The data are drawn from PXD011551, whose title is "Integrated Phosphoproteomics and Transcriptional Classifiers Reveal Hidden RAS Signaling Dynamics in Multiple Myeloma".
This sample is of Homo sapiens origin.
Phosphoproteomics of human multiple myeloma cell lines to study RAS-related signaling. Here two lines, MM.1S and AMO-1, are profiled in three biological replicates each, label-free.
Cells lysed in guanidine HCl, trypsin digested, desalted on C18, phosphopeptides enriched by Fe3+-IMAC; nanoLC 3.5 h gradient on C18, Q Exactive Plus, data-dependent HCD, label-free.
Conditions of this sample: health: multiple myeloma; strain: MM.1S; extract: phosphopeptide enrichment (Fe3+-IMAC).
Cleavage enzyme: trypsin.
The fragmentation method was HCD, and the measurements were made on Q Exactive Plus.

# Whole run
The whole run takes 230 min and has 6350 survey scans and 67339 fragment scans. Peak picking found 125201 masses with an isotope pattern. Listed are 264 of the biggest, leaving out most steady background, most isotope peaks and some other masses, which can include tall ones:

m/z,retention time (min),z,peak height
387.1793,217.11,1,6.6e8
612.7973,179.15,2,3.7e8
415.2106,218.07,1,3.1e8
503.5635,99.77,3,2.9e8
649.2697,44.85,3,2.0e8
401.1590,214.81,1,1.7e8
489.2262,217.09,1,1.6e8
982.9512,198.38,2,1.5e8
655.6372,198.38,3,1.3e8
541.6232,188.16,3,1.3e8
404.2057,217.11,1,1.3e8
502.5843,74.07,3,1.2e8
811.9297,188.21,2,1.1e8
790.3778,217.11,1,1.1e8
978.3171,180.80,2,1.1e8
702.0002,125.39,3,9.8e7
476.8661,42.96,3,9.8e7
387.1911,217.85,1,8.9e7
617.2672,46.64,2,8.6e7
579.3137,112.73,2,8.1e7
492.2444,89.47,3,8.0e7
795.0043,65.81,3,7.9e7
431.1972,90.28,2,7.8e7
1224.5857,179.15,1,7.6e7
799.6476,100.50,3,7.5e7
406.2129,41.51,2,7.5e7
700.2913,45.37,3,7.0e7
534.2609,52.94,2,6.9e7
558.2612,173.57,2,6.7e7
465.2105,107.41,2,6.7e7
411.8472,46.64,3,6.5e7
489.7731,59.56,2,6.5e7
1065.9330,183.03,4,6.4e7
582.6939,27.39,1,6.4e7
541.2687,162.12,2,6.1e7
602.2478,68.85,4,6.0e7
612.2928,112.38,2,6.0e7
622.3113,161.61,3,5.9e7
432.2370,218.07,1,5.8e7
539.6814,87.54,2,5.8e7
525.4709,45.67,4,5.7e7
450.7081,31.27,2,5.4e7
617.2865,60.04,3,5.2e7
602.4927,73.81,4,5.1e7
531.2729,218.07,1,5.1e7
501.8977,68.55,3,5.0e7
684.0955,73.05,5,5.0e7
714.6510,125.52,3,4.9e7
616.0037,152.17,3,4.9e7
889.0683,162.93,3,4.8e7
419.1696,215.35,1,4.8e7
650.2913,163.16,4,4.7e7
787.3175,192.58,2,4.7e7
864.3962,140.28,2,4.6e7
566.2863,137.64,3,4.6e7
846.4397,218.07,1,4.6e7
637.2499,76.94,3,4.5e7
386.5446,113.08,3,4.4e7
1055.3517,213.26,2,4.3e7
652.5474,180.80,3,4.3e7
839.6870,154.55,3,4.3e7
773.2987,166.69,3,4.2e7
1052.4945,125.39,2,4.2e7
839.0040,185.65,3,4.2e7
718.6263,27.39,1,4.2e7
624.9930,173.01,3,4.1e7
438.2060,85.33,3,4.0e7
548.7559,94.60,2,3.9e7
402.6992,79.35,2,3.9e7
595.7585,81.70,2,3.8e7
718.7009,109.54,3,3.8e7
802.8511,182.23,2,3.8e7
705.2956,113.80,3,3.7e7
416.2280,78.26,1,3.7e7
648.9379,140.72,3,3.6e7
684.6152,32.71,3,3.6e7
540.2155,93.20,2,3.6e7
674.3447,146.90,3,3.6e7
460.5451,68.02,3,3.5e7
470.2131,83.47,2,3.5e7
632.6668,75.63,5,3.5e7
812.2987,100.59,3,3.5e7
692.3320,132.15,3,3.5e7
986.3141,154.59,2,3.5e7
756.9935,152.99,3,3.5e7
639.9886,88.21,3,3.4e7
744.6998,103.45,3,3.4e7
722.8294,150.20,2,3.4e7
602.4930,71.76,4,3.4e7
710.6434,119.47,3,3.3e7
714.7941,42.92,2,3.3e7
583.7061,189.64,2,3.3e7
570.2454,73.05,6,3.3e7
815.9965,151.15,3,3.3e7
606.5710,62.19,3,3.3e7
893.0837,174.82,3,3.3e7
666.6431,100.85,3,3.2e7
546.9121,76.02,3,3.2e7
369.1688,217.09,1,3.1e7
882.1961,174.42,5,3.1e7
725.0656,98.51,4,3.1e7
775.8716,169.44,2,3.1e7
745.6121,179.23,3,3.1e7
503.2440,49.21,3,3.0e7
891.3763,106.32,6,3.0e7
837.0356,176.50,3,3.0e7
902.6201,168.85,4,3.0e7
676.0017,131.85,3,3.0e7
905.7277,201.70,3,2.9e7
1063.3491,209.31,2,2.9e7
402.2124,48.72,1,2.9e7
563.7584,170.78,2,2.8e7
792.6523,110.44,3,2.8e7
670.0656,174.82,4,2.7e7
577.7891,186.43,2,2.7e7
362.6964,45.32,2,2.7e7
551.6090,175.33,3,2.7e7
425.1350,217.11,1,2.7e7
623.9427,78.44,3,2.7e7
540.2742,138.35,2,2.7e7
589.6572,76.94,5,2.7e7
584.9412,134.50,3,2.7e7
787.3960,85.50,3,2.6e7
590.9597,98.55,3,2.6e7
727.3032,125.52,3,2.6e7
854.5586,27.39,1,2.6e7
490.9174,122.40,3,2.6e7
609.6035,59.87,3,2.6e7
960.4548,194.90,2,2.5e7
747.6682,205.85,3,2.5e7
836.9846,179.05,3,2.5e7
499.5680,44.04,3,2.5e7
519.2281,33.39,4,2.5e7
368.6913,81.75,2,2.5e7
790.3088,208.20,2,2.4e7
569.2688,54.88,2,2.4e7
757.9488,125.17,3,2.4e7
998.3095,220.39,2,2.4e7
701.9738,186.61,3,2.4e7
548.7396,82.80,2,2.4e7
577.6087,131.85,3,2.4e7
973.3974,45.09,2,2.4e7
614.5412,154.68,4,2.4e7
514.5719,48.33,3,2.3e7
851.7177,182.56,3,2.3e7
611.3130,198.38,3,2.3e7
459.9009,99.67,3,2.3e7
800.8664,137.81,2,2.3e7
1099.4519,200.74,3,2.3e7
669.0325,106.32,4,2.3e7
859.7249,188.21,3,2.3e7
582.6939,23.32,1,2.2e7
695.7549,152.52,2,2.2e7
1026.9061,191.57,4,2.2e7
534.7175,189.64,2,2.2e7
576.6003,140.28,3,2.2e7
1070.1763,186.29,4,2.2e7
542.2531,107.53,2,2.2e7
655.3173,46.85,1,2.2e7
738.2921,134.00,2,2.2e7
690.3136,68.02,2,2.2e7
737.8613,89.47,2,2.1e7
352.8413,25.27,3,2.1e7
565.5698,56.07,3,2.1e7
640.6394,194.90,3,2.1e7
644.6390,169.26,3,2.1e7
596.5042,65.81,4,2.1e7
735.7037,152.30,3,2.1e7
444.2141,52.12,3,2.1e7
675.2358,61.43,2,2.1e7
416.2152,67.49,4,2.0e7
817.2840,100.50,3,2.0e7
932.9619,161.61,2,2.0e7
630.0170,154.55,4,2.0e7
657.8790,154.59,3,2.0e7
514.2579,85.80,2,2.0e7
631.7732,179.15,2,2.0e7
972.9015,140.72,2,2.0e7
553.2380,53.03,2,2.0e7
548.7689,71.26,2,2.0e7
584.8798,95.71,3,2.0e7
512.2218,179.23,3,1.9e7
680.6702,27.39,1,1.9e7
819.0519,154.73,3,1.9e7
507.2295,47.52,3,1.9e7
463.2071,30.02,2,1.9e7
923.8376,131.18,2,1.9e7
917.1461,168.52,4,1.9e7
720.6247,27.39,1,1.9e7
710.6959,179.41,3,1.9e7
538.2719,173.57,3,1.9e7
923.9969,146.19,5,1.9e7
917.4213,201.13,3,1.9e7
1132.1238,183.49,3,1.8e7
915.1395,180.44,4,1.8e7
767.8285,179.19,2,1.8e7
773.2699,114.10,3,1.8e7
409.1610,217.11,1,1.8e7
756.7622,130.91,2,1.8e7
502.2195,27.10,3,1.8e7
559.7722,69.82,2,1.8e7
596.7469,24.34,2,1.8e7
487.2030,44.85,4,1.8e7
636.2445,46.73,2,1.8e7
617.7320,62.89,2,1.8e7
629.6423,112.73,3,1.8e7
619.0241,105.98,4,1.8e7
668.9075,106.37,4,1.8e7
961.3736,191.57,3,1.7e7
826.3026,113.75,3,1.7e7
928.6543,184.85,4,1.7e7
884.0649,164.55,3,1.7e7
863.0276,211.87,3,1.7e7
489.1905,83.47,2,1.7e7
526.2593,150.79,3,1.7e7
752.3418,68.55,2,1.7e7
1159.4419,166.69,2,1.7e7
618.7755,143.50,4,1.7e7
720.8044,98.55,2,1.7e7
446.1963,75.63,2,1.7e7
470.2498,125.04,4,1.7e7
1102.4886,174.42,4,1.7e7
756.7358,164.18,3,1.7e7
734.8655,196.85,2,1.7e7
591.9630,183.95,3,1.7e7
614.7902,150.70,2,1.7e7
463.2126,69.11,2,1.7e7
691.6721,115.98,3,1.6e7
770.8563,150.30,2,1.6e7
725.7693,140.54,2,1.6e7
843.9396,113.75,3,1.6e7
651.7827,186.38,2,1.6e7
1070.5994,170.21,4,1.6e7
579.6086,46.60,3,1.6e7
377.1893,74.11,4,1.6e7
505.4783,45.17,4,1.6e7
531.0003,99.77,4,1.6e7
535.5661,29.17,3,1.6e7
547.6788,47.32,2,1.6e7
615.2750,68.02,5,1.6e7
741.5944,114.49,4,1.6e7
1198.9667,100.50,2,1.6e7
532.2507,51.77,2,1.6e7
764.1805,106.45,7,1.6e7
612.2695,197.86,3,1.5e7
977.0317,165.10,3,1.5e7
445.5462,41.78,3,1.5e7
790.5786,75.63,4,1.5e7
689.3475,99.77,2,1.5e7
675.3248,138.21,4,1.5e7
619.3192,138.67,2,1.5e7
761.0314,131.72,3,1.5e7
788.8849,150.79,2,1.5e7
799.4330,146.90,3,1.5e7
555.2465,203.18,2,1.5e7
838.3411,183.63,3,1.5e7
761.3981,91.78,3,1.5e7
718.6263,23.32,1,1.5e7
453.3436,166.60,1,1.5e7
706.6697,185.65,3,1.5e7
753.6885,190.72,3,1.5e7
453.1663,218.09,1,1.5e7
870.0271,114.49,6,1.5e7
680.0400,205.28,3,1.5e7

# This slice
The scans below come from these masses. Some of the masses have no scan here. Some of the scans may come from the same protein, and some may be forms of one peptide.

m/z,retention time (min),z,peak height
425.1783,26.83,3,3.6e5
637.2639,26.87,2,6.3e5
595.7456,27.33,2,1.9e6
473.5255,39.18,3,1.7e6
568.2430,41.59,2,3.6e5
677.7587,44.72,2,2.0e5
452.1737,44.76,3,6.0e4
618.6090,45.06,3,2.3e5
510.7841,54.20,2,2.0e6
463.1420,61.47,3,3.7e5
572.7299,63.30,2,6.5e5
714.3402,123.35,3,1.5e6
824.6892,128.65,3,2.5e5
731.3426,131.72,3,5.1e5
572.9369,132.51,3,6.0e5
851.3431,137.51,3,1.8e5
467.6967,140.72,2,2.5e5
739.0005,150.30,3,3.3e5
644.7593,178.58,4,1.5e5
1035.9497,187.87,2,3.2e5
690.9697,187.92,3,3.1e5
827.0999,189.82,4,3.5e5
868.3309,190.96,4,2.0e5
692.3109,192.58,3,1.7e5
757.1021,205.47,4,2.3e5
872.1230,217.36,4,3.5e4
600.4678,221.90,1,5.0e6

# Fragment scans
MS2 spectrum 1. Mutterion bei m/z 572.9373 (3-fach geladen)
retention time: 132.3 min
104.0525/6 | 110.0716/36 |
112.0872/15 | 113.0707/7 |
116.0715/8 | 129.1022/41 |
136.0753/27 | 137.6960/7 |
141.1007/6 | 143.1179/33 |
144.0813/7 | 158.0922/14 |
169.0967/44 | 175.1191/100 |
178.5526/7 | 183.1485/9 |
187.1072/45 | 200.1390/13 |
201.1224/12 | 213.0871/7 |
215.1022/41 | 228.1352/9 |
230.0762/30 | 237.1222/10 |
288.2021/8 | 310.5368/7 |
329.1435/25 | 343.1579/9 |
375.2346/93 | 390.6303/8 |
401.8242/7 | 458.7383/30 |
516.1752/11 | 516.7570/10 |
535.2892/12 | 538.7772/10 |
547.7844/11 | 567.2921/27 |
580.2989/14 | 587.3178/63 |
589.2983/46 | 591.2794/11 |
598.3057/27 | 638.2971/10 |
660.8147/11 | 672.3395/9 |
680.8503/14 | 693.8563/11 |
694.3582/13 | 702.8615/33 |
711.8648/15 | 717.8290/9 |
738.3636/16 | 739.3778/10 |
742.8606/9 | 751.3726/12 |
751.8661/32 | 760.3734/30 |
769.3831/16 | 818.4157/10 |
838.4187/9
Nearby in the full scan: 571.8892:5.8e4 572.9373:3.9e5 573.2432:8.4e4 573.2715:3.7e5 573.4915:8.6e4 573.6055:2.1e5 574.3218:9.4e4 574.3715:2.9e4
Ions assigned: y1 +R (175.1191); y2 +L (288.2021); y3 +S (375.2346); y5 +PD (587.3178); y10++ (638.2971); y12++ +NL (751.8661); b2 +VD (215.1022); b3 +N (329.1435); y1-NH3 (158.0922); y4-NH3++ (237.1222); y9-H3PO4++ (538.7772); y10-H3PO4++ (589.2983); y12-H3PO4++ (702.8615); y12-H2O++ (742.8606); y13-H3PO4++ (760.3734); b9-H3PO4++ (516.7570); a2 (187.1072); int NL-CO (200.1390); int SL (201.1224); int PD (213.0871); int NL (228.1352); int DN (230.0762); imm R-NH3 (112.0872); imm Y (136.0753)
Best candidate: VDNLTYRTS(ph)PDSLR (prob. 75%); else VDNLT(ph)YRTSPDSLR (prob. 10%); else VDNLTYRT(ph)SPDSLR (prob. 10%)
Too few site-determining ions to place the modification firmly.
From: Serine/arginine-rich splicing factor 8 (SRSF8, Q9BRL6)

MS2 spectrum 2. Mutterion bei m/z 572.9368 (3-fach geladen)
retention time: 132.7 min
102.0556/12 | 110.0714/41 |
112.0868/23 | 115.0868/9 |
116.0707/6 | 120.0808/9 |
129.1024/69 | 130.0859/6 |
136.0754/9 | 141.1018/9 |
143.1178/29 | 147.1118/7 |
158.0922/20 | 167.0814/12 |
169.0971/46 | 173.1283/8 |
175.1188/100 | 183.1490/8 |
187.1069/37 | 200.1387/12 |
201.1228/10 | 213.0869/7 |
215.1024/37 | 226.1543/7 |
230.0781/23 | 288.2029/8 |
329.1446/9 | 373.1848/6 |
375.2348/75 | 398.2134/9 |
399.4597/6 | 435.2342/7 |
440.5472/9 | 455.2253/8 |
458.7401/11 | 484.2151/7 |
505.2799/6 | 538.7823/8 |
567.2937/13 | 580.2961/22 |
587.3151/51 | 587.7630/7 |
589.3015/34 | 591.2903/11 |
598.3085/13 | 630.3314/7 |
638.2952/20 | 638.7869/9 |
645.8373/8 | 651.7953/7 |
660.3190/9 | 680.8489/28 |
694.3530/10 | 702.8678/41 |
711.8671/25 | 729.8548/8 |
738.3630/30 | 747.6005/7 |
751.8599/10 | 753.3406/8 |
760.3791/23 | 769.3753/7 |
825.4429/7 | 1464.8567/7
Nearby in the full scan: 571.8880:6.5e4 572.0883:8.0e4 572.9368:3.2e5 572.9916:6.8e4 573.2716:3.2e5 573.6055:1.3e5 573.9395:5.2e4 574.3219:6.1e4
Ions assigned: y1 +R (175.1188); y2 +L (288.2029); y3 +S (375.2348); y5 +PD (587.3151); y9++ (587.7630); y10++ +T (638.2952); y12++ +NL (751.8599); b2 +VD (215.1024); b3 +N (329.1446); y1-NH3 (158.0922); y9-H3PO4++ (538.7823); y10-H3PO4++ (589.3015); y11-H3PO4++ (645.8373); y12-H3PO4++ (702.8678); y13-H3PO4++ (760.3791); a2 (187.1069); int SL-CO (173.1283); int SL (201.1228); int PD (213.0869); int DN (230.0781); imm R-NH3 (112.0868); imm Y (136.0754)
Best candidate: VDNLTYRTS(ph)PDSLR (prob. 90%); else VDNLTYRT(ph)SPDSLR (prob. 5%)
Too few site-determining ions to place the modification firmly.
From: Serine/arginine-rich splicing factor 8 (SRSF8, Q9BRL6)

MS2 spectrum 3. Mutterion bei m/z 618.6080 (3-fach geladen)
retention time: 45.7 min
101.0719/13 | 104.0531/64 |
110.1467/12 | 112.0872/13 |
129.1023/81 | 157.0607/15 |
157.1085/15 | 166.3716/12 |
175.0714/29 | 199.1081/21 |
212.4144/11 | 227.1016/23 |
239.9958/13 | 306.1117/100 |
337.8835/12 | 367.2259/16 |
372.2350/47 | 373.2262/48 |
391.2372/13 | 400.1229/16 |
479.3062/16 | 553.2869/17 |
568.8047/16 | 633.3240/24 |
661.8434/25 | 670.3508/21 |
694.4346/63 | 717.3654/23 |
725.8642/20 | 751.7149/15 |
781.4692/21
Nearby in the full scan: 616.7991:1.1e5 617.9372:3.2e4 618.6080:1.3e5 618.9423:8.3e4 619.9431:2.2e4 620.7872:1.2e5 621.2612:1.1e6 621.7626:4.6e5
Ions assigned: b3 +SKR (372.2350); b6 +PPK (694.4346); b7 +S (781.4692); b7++ (391.2372); b10++ +PEE (568.8047); b11++ +E (633.3240); b12++ +G (661.8434); b13++ +Q (725.8642); y2-H3PO4 (175.0714); y3-H3PO4 (306.1117); b2-NH3 (199.1081); b13-NH3++ (717.3654); int PE (227.1016); int KRPP (479.3062); imm Q (101.0719); imm M (104.0531); imm R-NH3 (112.0872)
Best candidate: SKRPPKSPEEEGQMSS(ph) (prob. 60%); else SKRPPKSPEEEGQMS(ph)S (prob. 40%)
Too few site-determining ions to place the modification firmly.
From: Serine/arginine-rich splicing factor 8 (SRSF8, Q9BRL6)

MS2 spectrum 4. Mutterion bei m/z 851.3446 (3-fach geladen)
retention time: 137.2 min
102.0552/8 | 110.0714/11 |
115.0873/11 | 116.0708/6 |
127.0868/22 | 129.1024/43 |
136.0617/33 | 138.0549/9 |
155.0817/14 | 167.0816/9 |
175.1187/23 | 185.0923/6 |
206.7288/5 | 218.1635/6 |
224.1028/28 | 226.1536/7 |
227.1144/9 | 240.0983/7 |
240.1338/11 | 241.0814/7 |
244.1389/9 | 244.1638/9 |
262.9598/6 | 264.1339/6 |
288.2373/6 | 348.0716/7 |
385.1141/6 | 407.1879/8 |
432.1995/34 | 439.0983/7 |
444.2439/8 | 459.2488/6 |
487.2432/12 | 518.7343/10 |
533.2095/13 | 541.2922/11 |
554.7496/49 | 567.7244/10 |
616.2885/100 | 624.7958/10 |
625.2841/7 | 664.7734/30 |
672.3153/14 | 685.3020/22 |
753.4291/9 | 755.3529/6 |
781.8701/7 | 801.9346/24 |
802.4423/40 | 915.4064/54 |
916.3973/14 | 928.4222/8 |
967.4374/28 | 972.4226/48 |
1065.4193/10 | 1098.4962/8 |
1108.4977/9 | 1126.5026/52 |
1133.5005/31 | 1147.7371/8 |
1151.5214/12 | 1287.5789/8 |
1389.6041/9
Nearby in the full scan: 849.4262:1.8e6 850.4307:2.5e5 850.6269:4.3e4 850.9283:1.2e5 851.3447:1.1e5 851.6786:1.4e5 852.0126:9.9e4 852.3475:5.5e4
Ions assigned: y1 +R (175.1187); y3 +PC(cam) (432.1995); y5 +PS (616.2885); y9 (1065.4193); y9++ (533.2095); b2 +SR (244.1389); b4 +GW (487.2432); b6 +GQ (672.3153); b8 +QD (915.4064); b9 +G (972.4226); b11 +PG (1126.5026); y6-H3PO4 (685.3020); y7-H3PO4++ (407.1879); y9-H3PO4 (967.4374); y10-H3PO4++ (567.7244); y12-H3PO4++ (664.7734); b2-NH3 (227.1144); b11-H2O (1108.4977); b11-H2O++ (554.7496); b14-H3PO4 (1389.6041); a4 (459.2488); int GP-CO (127.0868); int GP (155.0817); int PS-H2O (167.0816); int PS (185.0923)
Best candidate: SRGWGQQDGPGPPS(ph)PGQS(ph)PSPC(cam)R (prob. 98%)
From: Capping protein, Arp2/3 and myosin-I linker protein 2 (CARMIL2, Q6F5E8)

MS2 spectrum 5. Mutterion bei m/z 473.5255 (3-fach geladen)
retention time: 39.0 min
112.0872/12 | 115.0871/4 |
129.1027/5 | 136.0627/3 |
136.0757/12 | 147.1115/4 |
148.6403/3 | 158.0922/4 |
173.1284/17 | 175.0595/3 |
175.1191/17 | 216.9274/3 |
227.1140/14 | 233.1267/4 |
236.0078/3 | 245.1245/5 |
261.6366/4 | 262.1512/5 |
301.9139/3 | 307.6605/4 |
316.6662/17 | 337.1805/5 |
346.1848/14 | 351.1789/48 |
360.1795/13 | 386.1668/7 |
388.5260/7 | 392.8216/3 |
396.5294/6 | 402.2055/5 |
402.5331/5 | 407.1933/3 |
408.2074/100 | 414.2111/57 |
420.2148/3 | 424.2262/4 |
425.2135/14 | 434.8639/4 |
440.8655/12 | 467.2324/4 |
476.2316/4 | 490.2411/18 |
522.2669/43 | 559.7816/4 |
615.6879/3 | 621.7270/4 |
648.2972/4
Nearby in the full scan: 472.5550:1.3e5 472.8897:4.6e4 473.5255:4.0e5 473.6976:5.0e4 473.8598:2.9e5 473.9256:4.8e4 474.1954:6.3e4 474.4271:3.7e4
Ions assigned: y1 +R (175.1191); y2 +S (262.1512); y3 +Y (425.2135); y4 +P (522.2669); y4++ (261.6366); y1-NH3 (158.0922); y2-NH3 (245.1245); b2-NH3 (227.1140); b5-H3PO4++ (316.6662); precursor-H3PO4+++ (440.8655); imm R-NH3 (112.0872); imm Y (136.0757)
Best candidate: SRYS(ph)RS(ph)PYSR (prob. 55%); else S(ph)RYSRS(ph)PYSR (prob. 35%)
Too few site-determining ions to place the modification firmly.
From: Serine/arginine-rich splicing factor 8 (SRSF8, Q9BRL6)

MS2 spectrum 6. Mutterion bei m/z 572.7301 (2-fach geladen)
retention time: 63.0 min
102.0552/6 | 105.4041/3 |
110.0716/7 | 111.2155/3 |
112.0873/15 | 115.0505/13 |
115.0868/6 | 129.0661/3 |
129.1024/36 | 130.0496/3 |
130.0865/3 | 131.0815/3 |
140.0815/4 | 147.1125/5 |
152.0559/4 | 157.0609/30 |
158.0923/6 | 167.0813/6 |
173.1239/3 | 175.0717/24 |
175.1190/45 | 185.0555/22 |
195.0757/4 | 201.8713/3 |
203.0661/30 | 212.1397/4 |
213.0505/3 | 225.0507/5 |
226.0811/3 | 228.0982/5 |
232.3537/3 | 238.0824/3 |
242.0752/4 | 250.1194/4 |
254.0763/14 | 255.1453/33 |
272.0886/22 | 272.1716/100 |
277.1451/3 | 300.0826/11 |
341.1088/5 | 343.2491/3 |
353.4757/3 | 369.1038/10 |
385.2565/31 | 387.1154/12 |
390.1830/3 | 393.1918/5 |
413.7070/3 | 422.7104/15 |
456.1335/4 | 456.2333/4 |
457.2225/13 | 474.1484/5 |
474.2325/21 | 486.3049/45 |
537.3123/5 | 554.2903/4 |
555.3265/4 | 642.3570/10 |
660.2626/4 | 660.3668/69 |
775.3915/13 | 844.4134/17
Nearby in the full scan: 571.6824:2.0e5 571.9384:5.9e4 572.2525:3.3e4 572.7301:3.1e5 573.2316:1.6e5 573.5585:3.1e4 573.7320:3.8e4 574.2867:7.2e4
Ions assigned: y1 +R (175.1190); y2 +P (272.1716); y3 +L (385.2565); y4 +T (486.3049); y6 +SS (660.3668); y7 +D (775.3915); b2 +SD (203.0661); y1-NH3 (158.0923); y2-NH3 (255.1453); y5-H2O (555.3265); y6-H2O (642.3570); y8-H3PO4 (844.4134); y8-H3PO4++ (422.7104); b2-H2O (185.0555); b3-H3PO4 (272.0886); b4-H3PO4 (387.1154); b5-H3PO4 (474.1484); a2 (175.0717); imm R-NH3 (112.0873)
Best candidate: SDS(ph)DSSTLPR (prob. 99%)
From: Protein WWC3 (WWC3, Q9ULE0)

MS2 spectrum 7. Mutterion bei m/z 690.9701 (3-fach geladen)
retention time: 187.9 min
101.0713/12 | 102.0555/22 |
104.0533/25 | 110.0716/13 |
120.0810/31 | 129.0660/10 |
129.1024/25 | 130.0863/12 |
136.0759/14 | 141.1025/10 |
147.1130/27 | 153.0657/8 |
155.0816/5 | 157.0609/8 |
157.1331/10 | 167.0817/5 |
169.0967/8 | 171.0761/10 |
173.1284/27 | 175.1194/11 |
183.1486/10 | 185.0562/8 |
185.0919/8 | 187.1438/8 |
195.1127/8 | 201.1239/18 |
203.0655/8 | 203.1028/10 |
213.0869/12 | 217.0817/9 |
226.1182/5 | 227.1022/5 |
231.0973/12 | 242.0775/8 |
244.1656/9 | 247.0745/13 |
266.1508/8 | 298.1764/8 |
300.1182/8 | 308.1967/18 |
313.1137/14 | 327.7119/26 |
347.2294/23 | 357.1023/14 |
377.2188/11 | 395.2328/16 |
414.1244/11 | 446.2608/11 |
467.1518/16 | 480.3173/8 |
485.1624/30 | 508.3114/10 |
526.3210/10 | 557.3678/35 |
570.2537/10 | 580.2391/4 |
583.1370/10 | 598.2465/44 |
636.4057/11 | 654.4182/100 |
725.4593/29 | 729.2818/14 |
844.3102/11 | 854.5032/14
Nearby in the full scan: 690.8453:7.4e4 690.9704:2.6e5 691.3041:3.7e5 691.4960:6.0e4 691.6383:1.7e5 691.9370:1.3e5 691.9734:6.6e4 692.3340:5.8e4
Ions assigned: y1 +K (147.1130); y3 +SI (347.2294); y5 +PI (557.3678); y6 +P (654.4182); y6++ (327.7119); y7 +A (725.4593); y8 +E (854.5032); b2 +AG (129.0660); b6 (583.1370); y1-H2O (129.1024); y1-NH3 (130.0863); y6-H2O (636.4057); b4-H3PO4 (313.1137); b6-H3PO4 (485.1624); b7-H3PO4 (598.2465); b8-H3PO4 (729.2818); b9-H3PO4 (844.3102); a2 (101.0713); int AP-CO (141.1025); int AP (169.0967); int IS-CO (173.1284); int DS-H2O (185.0562); int PP (195.1127); int IS (201.1239); int DS (203.0655); int TE-CO (203.1028); int TE-H2O (213.0869); int TE (231.0973); int MD (247.0745); int APP (266.1508); int PIS (298.1764); int PPI (308.1967); int PPIS (395.2328); int PPISI (508.3114); imm E (102.0555); imm M (104.0533)
Best candidate: AGS(ph)DGDIMDSSTEAPPISIK (prob. 98%)
From: Capping protein, Arp2/3 and myosin-I linker protein 2 (CARMIL2, Q6F5E8)

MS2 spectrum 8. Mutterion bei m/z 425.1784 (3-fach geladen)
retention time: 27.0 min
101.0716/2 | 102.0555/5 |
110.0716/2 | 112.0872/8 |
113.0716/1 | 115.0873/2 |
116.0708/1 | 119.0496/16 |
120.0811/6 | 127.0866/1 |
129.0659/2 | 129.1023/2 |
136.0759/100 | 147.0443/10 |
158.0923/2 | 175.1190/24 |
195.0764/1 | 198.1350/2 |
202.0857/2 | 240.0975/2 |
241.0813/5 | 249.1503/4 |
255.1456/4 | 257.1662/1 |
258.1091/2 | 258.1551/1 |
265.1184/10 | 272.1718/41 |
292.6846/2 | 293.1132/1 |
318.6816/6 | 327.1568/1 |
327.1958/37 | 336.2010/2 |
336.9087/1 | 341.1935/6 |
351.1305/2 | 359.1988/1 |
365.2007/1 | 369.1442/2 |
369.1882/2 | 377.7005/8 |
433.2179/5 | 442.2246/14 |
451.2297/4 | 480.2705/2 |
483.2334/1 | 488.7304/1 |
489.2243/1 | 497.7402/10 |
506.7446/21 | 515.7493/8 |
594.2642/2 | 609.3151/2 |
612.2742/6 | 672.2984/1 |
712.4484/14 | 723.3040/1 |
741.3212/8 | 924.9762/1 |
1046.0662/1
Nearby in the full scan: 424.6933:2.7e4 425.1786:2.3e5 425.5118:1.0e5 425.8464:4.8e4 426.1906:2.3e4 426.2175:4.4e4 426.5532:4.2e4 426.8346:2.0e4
Ions assigned: y1 +R (175.1190); y2 +P (272.1718); b2 +YE (293.1132); y1-NH3 (158.0923); y2-NH3 (255.1456); y3-H3PO4 (341.1935); y4-H3PO4++ (249.1503); y6-H3PO4++ (377.7005); y7-H3PO4++ (442.2246); y8-H3PO4++ (506.7446); a2 (265.1184); int EQ-H2O (240.0975); int EQ (258.1091); imm Q (101.0716); imm E (102.0555); imm R-NH3 (112.0872); imm Y (136.0759)
Best candidate: YEEQERS(ph)PR (prob. 99%)
From: Pre-mRNA-splicing factor CWC22 homolog (CWC22, Q9HCG8)

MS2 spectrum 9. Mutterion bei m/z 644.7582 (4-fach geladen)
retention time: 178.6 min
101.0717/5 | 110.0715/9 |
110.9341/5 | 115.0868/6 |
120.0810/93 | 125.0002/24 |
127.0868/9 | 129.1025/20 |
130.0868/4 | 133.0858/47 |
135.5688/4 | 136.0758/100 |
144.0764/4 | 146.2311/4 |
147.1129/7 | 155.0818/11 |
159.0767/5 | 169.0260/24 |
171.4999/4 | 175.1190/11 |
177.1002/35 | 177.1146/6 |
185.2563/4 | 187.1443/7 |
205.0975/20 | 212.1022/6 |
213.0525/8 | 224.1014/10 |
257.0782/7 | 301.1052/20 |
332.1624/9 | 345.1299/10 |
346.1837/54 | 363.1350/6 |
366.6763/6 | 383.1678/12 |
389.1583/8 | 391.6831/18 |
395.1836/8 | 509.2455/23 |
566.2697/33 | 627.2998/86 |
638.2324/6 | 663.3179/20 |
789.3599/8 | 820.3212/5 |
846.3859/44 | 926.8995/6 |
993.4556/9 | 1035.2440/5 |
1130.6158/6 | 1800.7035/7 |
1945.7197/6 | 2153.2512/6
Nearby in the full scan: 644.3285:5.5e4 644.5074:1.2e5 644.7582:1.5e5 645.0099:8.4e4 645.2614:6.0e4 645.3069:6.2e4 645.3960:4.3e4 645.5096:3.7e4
Ions assigned: y1 +R (175.1190); y4 +GGG (346.1837); y5 +Y (509.2455); y6 +G (566.2697); y7 +P (663.3179); y7++ (332.1624); b2 +GF (205.0975); y8-H3PO4++ (366.6763); y9-H3PO4 (789.3599); y9-H3PO4++ (395.1836); y10-H3PO4 (846.3859); y11-H3PO4 (993.4556); a2 (177.1002); int GP-CO (127.0868); int GP (155.0818); int GGP (212.1022); int PGGGN (383.1678); imm F (120.0810); imm Y (136.0758)
Best candidate: GFGDGYNGYGGGPGGGNFGGS(ph)PGYGGGR isolated at M+1 (prob. 90%)
From: Heterogeneous nuclear ribonucleoproteins A2/B1 (HNRNPA2B1, P22626)

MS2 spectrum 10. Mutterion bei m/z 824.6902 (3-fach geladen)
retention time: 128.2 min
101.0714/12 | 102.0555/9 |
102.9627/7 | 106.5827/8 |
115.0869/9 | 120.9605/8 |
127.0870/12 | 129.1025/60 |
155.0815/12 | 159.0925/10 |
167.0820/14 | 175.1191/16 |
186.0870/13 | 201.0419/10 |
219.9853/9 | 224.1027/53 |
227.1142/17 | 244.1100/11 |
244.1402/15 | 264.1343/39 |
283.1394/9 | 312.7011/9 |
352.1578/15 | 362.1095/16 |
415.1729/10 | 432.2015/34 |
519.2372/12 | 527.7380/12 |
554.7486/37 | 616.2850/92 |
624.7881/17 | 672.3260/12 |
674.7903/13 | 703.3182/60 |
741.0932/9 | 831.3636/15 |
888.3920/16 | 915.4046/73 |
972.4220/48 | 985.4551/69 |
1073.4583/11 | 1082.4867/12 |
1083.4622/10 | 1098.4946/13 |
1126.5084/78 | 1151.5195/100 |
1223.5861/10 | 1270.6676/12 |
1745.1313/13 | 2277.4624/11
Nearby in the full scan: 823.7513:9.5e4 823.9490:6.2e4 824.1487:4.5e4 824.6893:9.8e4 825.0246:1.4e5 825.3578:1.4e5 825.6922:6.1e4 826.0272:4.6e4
Compared with scan 4, the neutral mass is about 79.96 Da lighter. Recurring here: that scan's b2, b6, b8, b9, b11, y1, y3 and y5. Moved by the same mass: that scan's y9 to 985.4551.
Ions assigned: y1 +R (175.1191); y3 +PC(cam) (432.2015); y4 +S (519.2372); y5 +P (616.2850); y6 +S (703.3182); y6++ (352.1578); y7 +Q (831.3636); y8 +G (888.3920); y9 +P (985.4551); b2 +SR (244.1402); b6 (672.3260); b8 +QD (915.4046); b9 +G (972.4220); b11 +PG (1126.5084); y3-NH3 (415.1729); y10-H3PO4++ (527.7380); y11-H3PO4 (1151.5195); y12-H3PO4++ (624.7881); b2-NH3 (227.1142); b11-H2O++ (554.7486); int GP-CO (127.0870); int GP (155.0815); int GQ (186.0870); int GW (244.1100); int PGQ (283.1394); int PPS(ph) (362.1095); imm Q (101.0714); imm W (159.0925)
Best candidate: SRGWGQQDGPGPPS(ph)PGQSPSPC(cam)R (prob. 99%)
From: Capping protein, Arp2/3 and myosin-I linker protein 2 (CARMIL2, Q6F5E8)

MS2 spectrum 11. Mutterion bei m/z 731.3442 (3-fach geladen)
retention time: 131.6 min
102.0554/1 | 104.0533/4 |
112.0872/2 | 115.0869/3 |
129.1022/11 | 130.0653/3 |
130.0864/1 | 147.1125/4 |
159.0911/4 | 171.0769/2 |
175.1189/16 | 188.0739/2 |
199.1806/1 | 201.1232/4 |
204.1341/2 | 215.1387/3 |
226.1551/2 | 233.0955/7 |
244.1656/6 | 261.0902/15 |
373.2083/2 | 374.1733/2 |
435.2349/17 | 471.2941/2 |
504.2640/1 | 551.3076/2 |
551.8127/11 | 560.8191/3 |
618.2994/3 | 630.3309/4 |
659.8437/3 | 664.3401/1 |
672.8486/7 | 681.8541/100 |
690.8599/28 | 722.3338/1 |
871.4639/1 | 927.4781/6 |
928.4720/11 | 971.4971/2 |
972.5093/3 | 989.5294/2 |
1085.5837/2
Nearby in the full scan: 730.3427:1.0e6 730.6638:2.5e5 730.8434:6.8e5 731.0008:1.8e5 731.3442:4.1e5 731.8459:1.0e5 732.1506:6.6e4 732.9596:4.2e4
Ions assigned: y1 +K (147.1125); y2 +P (244.1656); b2++ +KK (129.1022); b4 +N(deam)V (471.2941); y1-NH3 (130.0864); y2-H2O (226.1551); b10-H3PO4++ (618.2994); imm M (104.0533)
Best candidate: KKN(deam)VQC(cam)S(ph)FM(ox)LDSVGGSLPK (prob. 40%); else another sequence or form (prob. 60%)
From: Mitogen-activated protein kinase kinase kinase 4 (MAP3K4, Q9Y6R4), if the peptide is right

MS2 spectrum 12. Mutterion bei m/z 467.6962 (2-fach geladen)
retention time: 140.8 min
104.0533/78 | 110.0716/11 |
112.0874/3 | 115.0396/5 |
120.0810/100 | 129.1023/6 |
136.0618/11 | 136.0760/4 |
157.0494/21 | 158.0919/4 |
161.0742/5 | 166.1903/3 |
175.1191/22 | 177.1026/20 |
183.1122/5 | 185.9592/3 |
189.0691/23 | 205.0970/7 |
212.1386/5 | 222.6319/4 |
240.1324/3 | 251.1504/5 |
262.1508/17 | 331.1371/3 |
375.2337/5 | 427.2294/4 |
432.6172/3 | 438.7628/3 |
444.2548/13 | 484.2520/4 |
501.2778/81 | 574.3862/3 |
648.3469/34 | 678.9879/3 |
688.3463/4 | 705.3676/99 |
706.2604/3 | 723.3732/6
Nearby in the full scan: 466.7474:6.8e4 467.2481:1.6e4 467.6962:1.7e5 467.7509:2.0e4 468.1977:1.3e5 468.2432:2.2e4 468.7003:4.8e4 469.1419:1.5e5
Ions assigned: y1 +R (175.1191); y2 +S (262.1508); y3 +I (375.2337); b2 +MG (189.0691); y1-NH3 (158.0919); y4-H3PO4 (444.2548); y4-H3PO4++ (222.6319); y5-H3PO4 (501.2778); y6-H3PO4 (648.3469); y7-H3PO4 (705.3676); a2 (161.0742); int GF-CO (177.1026); int GF (205.0970); imm M (104.0533); imm R-NH3 (112.0874); imm F (120.0810)
Best candidate: MGFGS(ph)ISR (prob. 98%)
From: Kazrin (KAZN, Q674X7)

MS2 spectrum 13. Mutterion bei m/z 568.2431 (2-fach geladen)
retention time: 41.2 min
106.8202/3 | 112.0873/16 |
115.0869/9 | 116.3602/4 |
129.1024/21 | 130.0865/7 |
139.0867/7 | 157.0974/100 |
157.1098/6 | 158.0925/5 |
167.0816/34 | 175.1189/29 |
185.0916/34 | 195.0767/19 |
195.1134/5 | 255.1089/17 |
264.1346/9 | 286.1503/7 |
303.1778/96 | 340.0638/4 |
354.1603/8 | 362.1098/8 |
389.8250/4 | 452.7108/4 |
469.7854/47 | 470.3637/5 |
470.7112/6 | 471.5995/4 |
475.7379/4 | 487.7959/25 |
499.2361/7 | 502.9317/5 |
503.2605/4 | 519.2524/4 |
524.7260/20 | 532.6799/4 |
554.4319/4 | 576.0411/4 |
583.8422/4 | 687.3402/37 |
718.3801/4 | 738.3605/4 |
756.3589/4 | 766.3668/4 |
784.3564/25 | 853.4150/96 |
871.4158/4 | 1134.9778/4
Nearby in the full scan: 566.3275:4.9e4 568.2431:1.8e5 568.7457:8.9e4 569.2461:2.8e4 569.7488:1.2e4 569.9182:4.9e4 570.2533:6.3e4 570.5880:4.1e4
Ions assigned: y1 +R (175.1189); y2 +Q (303.1778); y4 +TD (519.2524); y6 +PA (687.3402); y9++ +PPS(ph) (524.7260); b2 +SP (185.0916); y1-H2O (157.1098); y1-NH3 (158.0925); y2-NH3 (286.1503); y7-H3PO4 (756.3589); y8-H3PO4 (853.4150); y9-H3PO4++ (475.7379); b2-H2O (167.0816); b3-H2O (264.1346); a2 (157.0974); int PP (195.1134); int PPS(ph) (362.1098); imm R-NH3 (112.0873)
Best candidate: SPPS(ph)PATDQR (prob. 99%)
From: Capping protein, Arp2/3 and myosin-I linker protein 2 (CARMIL2, Q6F5E8)

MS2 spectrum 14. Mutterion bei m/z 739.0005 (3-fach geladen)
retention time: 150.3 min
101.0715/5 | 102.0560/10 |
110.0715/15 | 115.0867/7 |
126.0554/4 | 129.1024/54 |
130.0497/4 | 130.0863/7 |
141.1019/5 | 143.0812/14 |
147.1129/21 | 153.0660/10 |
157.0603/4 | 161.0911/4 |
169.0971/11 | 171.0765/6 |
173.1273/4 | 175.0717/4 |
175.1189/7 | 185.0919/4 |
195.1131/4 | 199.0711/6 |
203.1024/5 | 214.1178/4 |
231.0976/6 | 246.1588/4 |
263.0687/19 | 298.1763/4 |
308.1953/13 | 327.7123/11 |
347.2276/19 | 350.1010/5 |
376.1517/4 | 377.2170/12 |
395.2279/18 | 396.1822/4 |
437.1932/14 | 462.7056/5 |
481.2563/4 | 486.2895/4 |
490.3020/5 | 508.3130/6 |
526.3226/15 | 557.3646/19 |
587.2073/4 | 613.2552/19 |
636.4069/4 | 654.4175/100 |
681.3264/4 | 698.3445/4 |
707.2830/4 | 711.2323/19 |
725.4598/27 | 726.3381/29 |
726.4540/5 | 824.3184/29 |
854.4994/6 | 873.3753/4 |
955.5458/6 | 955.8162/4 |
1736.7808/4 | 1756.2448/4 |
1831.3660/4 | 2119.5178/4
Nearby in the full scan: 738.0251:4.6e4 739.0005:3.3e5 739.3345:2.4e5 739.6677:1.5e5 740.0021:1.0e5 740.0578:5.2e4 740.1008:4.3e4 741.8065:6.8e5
Compared with scan 7, this peptide measures about 144.09 Da heavier. The peaks in common include that scan's y1, y3, y5, y6, y6++, y7 and y8.
Ions assigned: y1 +K (147.1129); y3 +SI (347.2276); y5 +PI (557.3646); y6 +P (654.4175); y6++ (327.7123); y7 +A (725.4598); y8 +E (854.4994); y9 +T (955.5458); b7 (711.2323); b8 +I (824.3184); b11++ +M(ox)DS (587.2073); y1-H2O (129.1024); y1-NH3 (130.0863); y6-H2O (636.4069); b7-H3PO4 (613.2552); b8-H3PO4 (726.3381); b9-H3PO4 (873.3753); b9-H3PO4++ (437.1932); int AP-CO (141.1019); int SS-H2O (157.0603); int AP (169.0971); int SS (175.0717); int PP (195.1131); int TE-CO (203.1024); int TE (231.0976); int M(ox)D (263.0687); int PIS (298.1763); int PPI (308.1953); int M(ox)DS (350.1010); int DIM(ox) (376.1517); int PPIS (395.2279); int PPISI (508.3130); imm E (102.0560)
Best candidate: KAGS(ph)DGDIM(ox)DSSTEAPPISIK (prob. 99%)
From: Capping protein, Arp2/3 and myosin-I linker protein 2 (CARMIL2, Q6F5E8)

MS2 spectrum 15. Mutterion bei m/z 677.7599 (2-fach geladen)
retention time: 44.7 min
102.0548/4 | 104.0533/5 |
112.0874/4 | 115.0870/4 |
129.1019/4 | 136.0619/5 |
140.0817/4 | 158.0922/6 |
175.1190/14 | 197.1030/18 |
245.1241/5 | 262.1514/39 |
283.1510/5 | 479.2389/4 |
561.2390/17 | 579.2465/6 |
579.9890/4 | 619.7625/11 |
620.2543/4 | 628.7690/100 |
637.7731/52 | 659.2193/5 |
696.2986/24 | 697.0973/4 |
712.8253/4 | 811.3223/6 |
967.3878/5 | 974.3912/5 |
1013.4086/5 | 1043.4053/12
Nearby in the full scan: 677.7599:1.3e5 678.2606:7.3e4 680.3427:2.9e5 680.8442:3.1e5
Ions assigned: y1 +R (175.1190); y2 +S (262.1514); y6 (696.2986); y7 +D (811.3223); y8 +Y (974.3912); b5 (659.2193); y1-NH3 (158.0922); y2-NH3 (245.1241); y9-H3PO4 (1043.4053); b2-NH3 (197.1030); b3-H3PO4 (283.1510); b5-H3PO4 (561.2390); precursor-H3PO4++ (628.7690); imm E (102.0548); imm M (104.0533); imm R-NH3 (112.0874)
Best candidate: GRS(ph)YDSSMESR (prob. 99%)
From: Pre-mRNA-splicing factor CWC22 homolog (CWC22, Q9HCG8)

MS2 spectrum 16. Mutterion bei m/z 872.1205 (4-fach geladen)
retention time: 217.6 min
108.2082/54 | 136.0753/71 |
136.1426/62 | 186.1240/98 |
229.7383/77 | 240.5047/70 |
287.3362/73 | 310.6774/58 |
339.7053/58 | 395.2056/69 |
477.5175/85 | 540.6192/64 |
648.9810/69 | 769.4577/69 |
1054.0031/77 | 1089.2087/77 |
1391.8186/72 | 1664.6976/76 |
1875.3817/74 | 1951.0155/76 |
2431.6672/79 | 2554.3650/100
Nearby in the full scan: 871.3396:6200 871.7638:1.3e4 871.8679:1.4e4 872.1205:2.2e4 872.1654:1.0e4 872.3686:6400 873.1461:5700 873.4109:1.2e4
Ions assigned: nothing assigned
Best candidate: no peptide assigned

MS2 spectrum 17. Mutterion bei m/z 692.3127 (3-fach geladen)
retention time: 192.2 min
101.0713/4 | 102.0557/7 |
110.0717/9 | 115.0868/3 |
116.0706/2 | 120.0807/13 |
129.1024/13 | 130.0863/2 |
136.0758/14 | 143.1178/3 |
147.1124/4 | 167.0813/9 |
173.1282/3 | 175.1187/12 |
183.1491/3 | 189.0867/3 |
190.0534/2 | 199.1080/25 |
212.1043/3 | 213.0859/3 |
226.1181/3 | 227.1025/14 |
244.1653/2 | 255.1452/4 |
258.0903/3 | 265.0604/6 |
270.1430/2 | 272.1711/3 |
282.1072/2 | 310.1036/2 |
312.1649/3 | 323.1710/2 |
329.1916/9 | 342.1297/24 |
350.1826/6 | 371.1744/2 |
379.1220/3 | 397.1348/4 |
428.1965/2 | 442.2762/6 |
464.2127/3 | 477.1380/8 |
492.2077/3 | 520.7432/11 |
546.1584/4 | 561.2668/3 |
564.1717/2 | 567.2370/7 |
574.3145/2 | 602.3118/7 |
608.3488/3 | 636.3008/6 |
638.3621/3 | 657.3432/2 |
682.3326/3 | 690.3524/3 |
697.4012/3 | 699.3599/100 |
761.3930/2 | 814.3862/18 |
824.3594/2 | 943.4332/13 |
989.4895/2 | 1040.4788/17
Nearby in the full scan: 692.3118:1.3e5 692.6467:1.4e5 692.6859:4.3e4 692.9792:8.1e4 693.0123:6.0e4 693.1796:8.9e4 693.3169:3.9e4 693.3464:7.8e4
Ions assigned: y1 +R (175.1187); y2 +P (272.1711); y3 +G (329.1916); y4 +L (442.2762); y5 +C(cam) (602.3118); y6 +P (699.3599); y6++ (350.1826); y7 +D (814.3862); y8 +E (943.4332); y9 +P (1040.4788); y9++ (520.7432); b2 +TS (189.0867); y2-NH3 (255.1452); y3-NH3 (312.1649); y6-NH3 (682.3326); b6-H3PO4 (567.2370); int PE-CO (199.1080); int PD (213.0859); int PE (227.1025); int PC(cam) (258.0903); int PS(ph) (265.0604); int PED (342.1297); int PC(cam)L (371.1744); int PC(cam)LG (428.1965); int PS(ph)PD (477.1380); int PS(ph)PDS (564.1717); imm E (102.0557)
Best candidate: TSPS(ph)PDSLGLPEDPC(cam)LGPR (prob. 80%); else TSPSPDS(ph)LGLPEDPC(cam)LGPR (prob. 10%); else TS(ph)PSPDSLGLPEDPC(cam)LGPR (prob. 5%)
Too few site-determining ions to place the modification firmly.
From: Capping protein, Arp2/3 and myosin-I linker protein 2 (CARMIL2, Q6F5E8)

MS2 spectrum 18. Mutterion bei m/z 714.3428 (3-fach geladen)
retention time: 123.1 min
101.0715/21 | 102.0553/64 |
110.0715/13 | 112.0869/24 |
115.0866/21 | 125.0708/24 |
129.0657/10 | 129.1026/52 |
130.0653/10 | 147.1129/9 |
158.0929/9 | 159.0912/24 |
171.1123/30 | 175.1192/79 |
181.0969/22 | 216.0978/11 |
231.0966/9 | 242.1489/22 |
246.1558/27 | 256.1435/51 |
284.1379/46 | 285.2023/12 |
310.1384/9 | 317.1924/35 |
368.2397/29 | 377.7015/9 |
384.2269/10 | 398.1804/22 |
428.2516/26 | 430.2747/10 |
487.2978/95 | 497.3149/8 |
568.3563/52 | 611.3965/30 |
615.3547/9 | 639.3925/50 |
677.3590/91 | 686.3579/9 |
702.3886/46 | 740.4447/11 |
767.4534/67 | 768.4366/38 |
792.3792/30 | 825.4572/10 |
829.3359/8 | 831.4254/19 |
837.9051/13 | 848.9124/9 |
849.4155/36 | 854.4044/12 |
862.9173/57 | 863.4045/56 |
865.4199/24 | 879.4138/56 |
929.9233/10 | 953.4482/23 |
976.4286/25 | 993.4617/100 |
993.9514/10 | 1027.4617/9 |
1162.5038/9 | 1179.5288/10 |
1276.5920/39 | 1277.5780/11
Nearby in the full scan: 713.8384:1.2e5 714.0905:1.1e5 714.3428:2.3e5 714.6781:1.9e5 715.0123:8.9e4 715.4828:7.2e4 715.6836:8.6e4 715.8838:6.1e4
Ions assigned: y1 +R (175.1192); y6 (677.3590); y7 +D (792.3792); y8 +S (879.4138); y9 +N (993.4617); y10 +W (1179.5288); y11 +P (1276.5920); b2 +RK (285.2023); b7 (865.4199); y1-NH3 (158.0929); y9-NH3 (976.4286); y10-NH3 (1162.5038); b3-H3PO4 (368.2397); b6-H3PO4 (639.3925); b7-H3PO4 (767.4534); b7-H3PO4++ (384.2269); int PWN (398.1804); imm Q (101.0715); imm R-NH3 (112.0869); imm W (159.0912)
Best candidate: RKT(ph)GTLQPWNSDSTLNSR (prob. 50%); else RKTGT(ph)LQPWNSDSTLNSR (prob. 45%)
Too few site-determining ions to place the modification firmly.
From: Rac GTPase-activating protein 1 (RACGAP1, Q9H0H5)

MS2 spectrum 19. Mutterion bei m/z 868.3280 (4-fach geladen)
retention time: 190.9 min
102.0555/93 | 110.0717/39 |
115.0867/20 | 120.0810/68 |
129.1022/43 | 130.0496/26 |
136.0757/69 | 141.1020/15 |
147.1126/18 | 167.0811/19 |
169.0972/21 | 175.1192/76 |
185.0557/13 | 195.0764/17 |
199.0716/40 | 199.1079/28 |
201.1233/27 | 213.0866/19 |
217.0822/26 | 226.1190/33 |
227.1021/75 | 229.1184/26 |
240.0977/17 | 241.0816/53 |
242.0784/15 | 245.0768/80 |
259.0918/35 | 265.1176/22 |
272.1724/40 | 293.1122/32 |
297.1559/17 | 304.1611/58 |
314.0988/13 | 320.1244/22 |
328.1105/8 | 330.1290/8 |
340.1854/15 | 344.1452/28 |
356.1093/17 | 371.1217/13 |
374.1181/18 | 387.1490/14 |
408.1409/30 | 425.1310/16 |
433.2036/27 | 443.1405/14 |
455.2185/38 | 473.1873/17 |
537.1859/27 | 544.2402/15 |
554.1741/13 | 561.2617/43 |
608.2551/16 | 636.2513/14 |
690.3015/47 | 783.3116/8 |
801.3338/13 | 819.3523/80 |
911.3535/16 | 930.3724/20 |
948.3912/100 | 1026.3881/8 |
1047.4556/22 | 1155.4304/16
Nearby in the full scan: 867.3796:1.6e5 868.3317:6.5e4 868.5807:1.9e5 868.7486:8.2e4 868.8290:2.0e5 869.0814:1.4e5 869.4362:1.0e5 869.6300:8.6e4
Ions assigned: y1 +R (175.1192); y2 +E (304.1611); y3 +E (433.2036); y4 +Q (561.2617); y5 +E (690.3015); y6 +E (819.3523); y7 +E (948.3912); y8 +V (1047.4556); b2 +YE (293.1122); b3 +D (408.1409); b4 +E (537.1859); b5 +V (636.2513); b6 +F (783.3116); y4-NH3 (544.2402); y6-H2O (801.3338); y7-H2O (930.3724); a2 (265.1176); a5 (608.2551); int FGD (320.1244); int PEL (340.1854); int DEV (344.1452); int EDE-H2O (356.1093); int EDE (374.1181); int EEQ (387.1490); int EDEV (473.1873); imm E (102.0555); imm F (120.0810); imm Y (136.0757)
Best candidate: YEDEVFGDS(ph)EPELDEESEDEVEEEQEER (prob. 55%); else YEDEVFGDSEPELDEES(ph)EDEVEEEQEER (prob. 35%)
Too few site-determining ions to place the modification firmly.
From: Ras GTPase-activating protein-binding protein 2 (G3BP2, Q9UN86)

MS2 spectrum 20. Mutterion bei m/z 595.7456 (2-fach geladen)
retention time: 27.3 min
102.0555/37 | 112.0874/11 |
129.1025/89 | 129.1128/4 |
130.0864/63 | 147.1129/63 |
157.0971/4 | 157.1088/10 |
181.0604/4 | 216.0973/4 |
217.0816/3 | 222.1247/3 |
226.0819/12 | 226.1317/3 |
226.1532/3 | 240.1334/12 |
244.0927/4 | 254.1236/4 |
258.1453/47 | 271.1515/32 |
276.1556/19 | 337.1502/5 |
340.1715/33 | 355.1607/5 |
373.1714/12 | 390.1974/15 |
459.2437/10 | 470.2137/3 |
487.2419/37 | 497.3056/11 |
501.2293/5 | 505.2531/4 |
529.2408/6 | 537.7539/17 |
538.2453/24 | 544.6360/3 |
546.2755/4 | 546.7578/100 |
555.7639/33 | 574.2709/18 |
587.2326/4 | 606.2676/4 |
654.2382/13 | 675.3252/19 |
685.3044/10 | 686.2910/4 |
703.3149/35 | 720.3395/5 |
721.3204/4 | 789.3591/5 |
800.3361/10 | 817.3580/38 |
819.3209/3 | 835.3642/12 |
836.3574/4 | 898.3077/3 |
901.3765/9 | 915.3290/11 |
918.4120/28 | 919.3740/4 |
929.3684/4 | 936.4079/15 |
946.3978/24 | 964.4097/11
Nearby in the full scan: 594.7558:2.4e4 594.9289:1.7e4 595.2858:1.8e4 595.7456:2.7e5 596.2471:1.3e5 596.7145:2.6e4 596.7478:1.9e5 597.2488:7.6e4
Ions assigned: y1 +K (147.1129); y2 +E (276.1556); y3 +N (390.1974); y5 +SE (606.2676); b2 +RN (271.1515); b7 (915.3290); y1-H2O (129.1025); y1-NH3 (130.0864); y2-H2O (258.1453); y3-NH3 (373.1714); y4-H2O (501.2293); y8-H3PO4 (936.4079); b2-NH3 (254.1236); b3-H3PO4 (340.1715); b4-H3PO4 (487.2419); b5-H3PO4 (574.2709); b5-H2O (654.2382); b6-H3PO4 (703.3149); b7-H3PO4 (817.3580); b7-NH3 (898.3077); b8-H3PO4 (946.3978); a1 (129.1128); precursor-H3PO4++ (546.7578); precursor-NH3++ (587.2326); int EN-CO (216.0973); int SE (217.0816); int EN-H2O (226.0819); int EN (244.0927); imm E (102.0555); imm R-NH3 (112.0874)
Best candidate: RNS(ph)FSENEK (prob. 90%); else RNSFS(ph)ENEK (prob. 10%)
Too few site-determining ions to place the modification firmly.
From: Pre-mRNA-splicing factor CWC22 homolog (CWC22, Q9HCG8)

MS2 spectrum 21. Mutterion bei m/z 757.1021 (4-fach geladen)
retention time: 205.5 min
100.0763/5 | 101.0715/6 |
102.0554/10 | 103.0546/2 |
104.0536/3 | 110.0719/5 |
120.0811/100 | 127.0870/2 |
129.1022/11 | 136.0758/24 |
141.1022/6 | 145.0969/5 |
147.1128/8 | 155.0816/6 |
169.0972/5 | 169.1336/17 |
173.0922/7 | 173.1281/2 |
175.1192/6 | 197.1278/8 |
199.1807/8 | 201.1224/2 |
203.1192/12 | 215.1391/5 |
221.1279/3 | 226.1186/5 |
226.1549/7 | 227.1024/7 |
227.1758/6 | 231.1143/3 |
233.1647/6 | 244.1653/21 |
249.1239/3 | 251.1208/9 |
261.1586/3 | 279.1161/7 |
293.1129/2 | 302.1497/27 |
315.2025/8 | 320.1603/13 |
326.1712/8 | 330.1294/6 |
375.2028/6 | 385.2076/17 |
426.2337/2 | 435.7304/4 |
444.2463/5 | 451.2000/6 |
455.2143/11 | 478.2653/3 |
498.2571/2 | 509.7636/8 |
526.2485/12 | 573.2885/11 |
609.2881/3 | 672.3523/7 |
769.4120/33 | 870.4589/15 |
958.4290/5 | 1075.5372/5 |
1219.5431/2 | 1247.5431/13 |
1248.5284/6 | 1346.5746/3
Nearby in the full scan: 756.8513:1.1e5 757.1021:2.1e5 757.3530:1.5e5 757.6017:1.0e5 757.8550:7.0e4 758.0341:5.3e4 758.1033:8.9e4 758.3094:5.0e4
Ions assigned: y1 +K (147.1128); y2 +P (244.1653); y3 +A (315.2025); y4 +E (444.2463); y5 +E (573.2885); y6 +V (672.3523); y7 +P (769.4120); y7++ (385.2076); y8 +T (870.4589); y8++ (435.7304); b2 +AT (173.0922); b3 +F (320.1603); b4 +M (451.2000); y1-H2O (129.1022); y2-H2O (226.1549); y4-H2O (426.2337); b2-H2O (155.0816); b3-H2O (302.1497); b23-H2O++ (1346.5746); a2 (145.0969); int AP-CO (141.1022); int AP (169.0972); int PV-CO (169.1336); int PV (197.1278); int MV-CO (203.1192); int LT (215.1391); int TF-CO (221.1279); int PE (227.1024); int MV (231.1143); int FL-CO (233.1647); int TF (249.1239); int FM-CO (251.1208); int FL (261.1586); int FM (279.1161); int EY (293.1129); int PVE (326.1712); int EEA (330.1294); int PVEE (455.2143); int PVEEA (526.2485); imm E (102.0554); imm M (104.0536); imm F (120.0811); imm Y (136.0758)
Best candidate: ATFMVGS(ph)YGPRPEEYEFLTPVEEAPK isolated at M+1 (prob. 50%); else ATFMVGSY(ph)GPRPEEYEFLTPVEEAPK isolated at M+1 (prob. 25%); else ATFMVGSYGPRPEEY(ph)EFLTPVEEAPK isolated at M+1 (prob. 15%)
Too few site-determining ions to place the modification firmly.
From: Rho GDP-dissociation inhibitor 2 (ARHGDIB, P52566)

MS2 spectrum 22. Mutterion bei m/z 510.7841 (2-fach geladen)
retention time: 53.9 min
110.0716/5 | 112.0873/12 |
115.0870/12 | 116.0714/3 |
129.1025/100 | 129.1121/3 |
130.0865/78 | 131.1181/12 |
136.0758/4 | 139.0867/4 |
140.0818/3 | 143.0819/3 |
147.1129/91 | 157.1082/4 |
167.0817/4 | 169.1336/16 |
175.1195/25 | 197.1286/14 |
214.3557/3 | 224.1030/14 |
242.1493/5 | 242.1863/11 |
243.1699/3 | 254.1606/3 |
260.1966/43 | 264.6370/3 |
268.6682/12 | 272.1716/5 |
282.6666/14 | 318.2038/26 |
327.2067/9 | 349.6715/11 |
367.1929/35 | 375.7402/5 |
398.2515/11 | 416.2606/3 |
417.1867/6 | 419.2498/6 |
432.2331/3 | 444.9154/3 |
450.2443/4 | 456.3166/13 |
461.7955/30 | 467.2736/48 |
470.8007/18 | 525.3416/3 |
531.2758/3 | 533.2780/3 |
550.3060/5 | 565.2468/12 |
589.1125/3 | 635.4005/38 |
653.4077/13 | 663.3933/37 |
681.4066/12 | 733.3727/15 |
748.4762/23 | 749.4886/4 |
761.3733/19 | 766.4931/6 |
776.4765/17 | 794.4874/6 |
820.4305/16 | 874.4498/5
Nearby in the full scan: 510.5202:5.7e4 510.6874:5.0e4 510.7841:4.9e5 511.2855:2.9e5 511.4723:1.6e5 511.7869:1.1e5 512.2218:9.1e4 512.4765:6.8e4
Ions assigned: y1 +K (147.1129); y2 +L (260.1966); y4 +PV (456.3166); b2 +LQ (242.1493); b3 +R (398.2515); b4 +S(ph) (565.2468); b6 +PV (761.3733); b7 +L (874.4498); y1-H2O (129.1025); y1-NH3 (130.0865); y2-H2O (242.1863); y2-NH3 (243.1699); y5-H3PO4 (525.3416); b4-H3PO4 (467.2736); b5-H3PO4++ (282.6666); b6-H3PO4 (663.3933); b7-H3PO4 (776.4765); a6 (733.3727); precursor-H3PO4++ (461.7955); int PV-CO (169.1336); int PV (197.1286); imm R-NH3 (112.0873); imm R (129.1121)
Best candidate: LQRS(ph)PVLK (prob. 99%)
From: Capping protein, Arp2/3 and myosin-I linker protein 2 (CARMIL2, Q6F5E8)

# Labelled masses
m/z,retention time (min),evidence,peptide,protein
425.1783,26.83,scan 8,YEEQERS(ph)PR,CWC22
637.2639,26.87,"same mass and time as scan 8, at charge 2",YEEQERS(ph)PR,CWC22
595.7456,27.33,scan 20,RNS(ph)FSENEK (site uncertain),CWC22
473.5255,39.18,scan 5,SRYS(ph)RS(ph)PYSR (site uncertain),SRSF8
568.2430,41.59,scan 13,SPPS(ph)PATDQR,CARMIL2
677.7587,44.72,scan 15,GRS(ph)YDSSMESR,CWC22
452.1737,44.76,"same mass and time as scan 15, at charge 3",GRS(ph)YDSSMESR,CWC22
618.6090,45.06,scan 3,SKRPPKSPEEEGQMSS(ph) (site uncertain),SRSF8
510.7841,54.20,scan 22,LQRS(ph)PVLK,CARMIL2
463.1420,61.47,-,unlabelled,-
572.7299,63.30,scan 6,SDS(ph)DSSTLPR,WWC3
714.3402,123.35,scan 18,RKT(ph)GTLQPWNSDSTLNSR (site uncertain),RACGAP1
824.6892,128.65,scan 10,SRGWGQQDGPGPPS(ph)PGQSPSPC(cam)R,CARMIL2
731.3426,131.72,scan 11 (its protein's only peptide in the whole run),KKN(deam)VQC(cam)S(ph)FM(ox)LDSVGGSLPK (only a guess),"MAP3K4, if the peptide is right (rests on one peptide)"
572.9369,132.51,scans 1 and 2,VDNLTYRTS(ph)PDSLR (site uncertain),SRSF8
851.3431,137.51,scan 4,SRGWGQQDGPGPPS(ph)PGQS(ph)PSPC(cam)R,CARMIL2
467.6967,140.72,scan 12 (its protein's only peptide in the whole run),MGFGS(ph)ISR,KAZN (rests on one peptide)
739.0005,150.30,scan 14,KAGS(ph)DGDIM(ox)DSSTEAPPISIK,CARMIL2
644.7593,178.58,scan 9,GFGDGYNGYGGGPGGGNFGGS(ph)PGYGGGR isolated at M+1,HNRNPA2B1
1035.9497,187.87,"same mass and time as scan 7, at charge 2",AGS(ph)DGDIMDSSTEAPPISIK,CARMIL2
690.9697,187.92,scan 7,AGS(ph)DGDIMDSSTEAPPISIK,CARMIL2
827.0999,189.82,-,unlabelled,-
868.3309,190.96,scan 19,YEDEVFGDS(ph)EPELDEESEDEVEEEQEER (site uncertain),G3BP2
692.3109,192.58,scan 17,TSPS(ph)PDSLGLPEDPC(cam)LGPR (site uncertain),CARMIL2
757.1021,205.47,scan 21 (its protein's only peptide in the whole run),ATFMVGS(ph)YGPRPEEYEFLTPVEEAPK isolated at M+1 (site uncertain),ARHGDIB (rests on one peptide)
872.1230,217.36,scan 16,unlabelled,-
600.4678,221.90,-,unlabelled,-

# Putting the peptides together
- Scans 1, 2, 3 and 5: 3 peptides of Serine/arginine-rich splicing factor 8 (SRSF8, Q9BRL6). These scans cover residues 18-31, 153-162 and 267-282 of its 282 residues.
- Scans 4, 7, 10, 13, 14, 17 and 22: 6 peptides of Capping protein, Arp2/3 and myosin-I linker protein 2 (CARMIL2, Q6F5E8). These scans cover residues 1243-1263, 1302-1343, 1378-1385 and 1420-1429 of its 1435 residues.
- Scans 8, 15 and 20: 3 peptides of Pre-mRNA-splicing factor CWC22 homolog (CWC22, Q9HCG8). These scans cover residues 33-41, 59-69 and 827-835 of its 908 residues.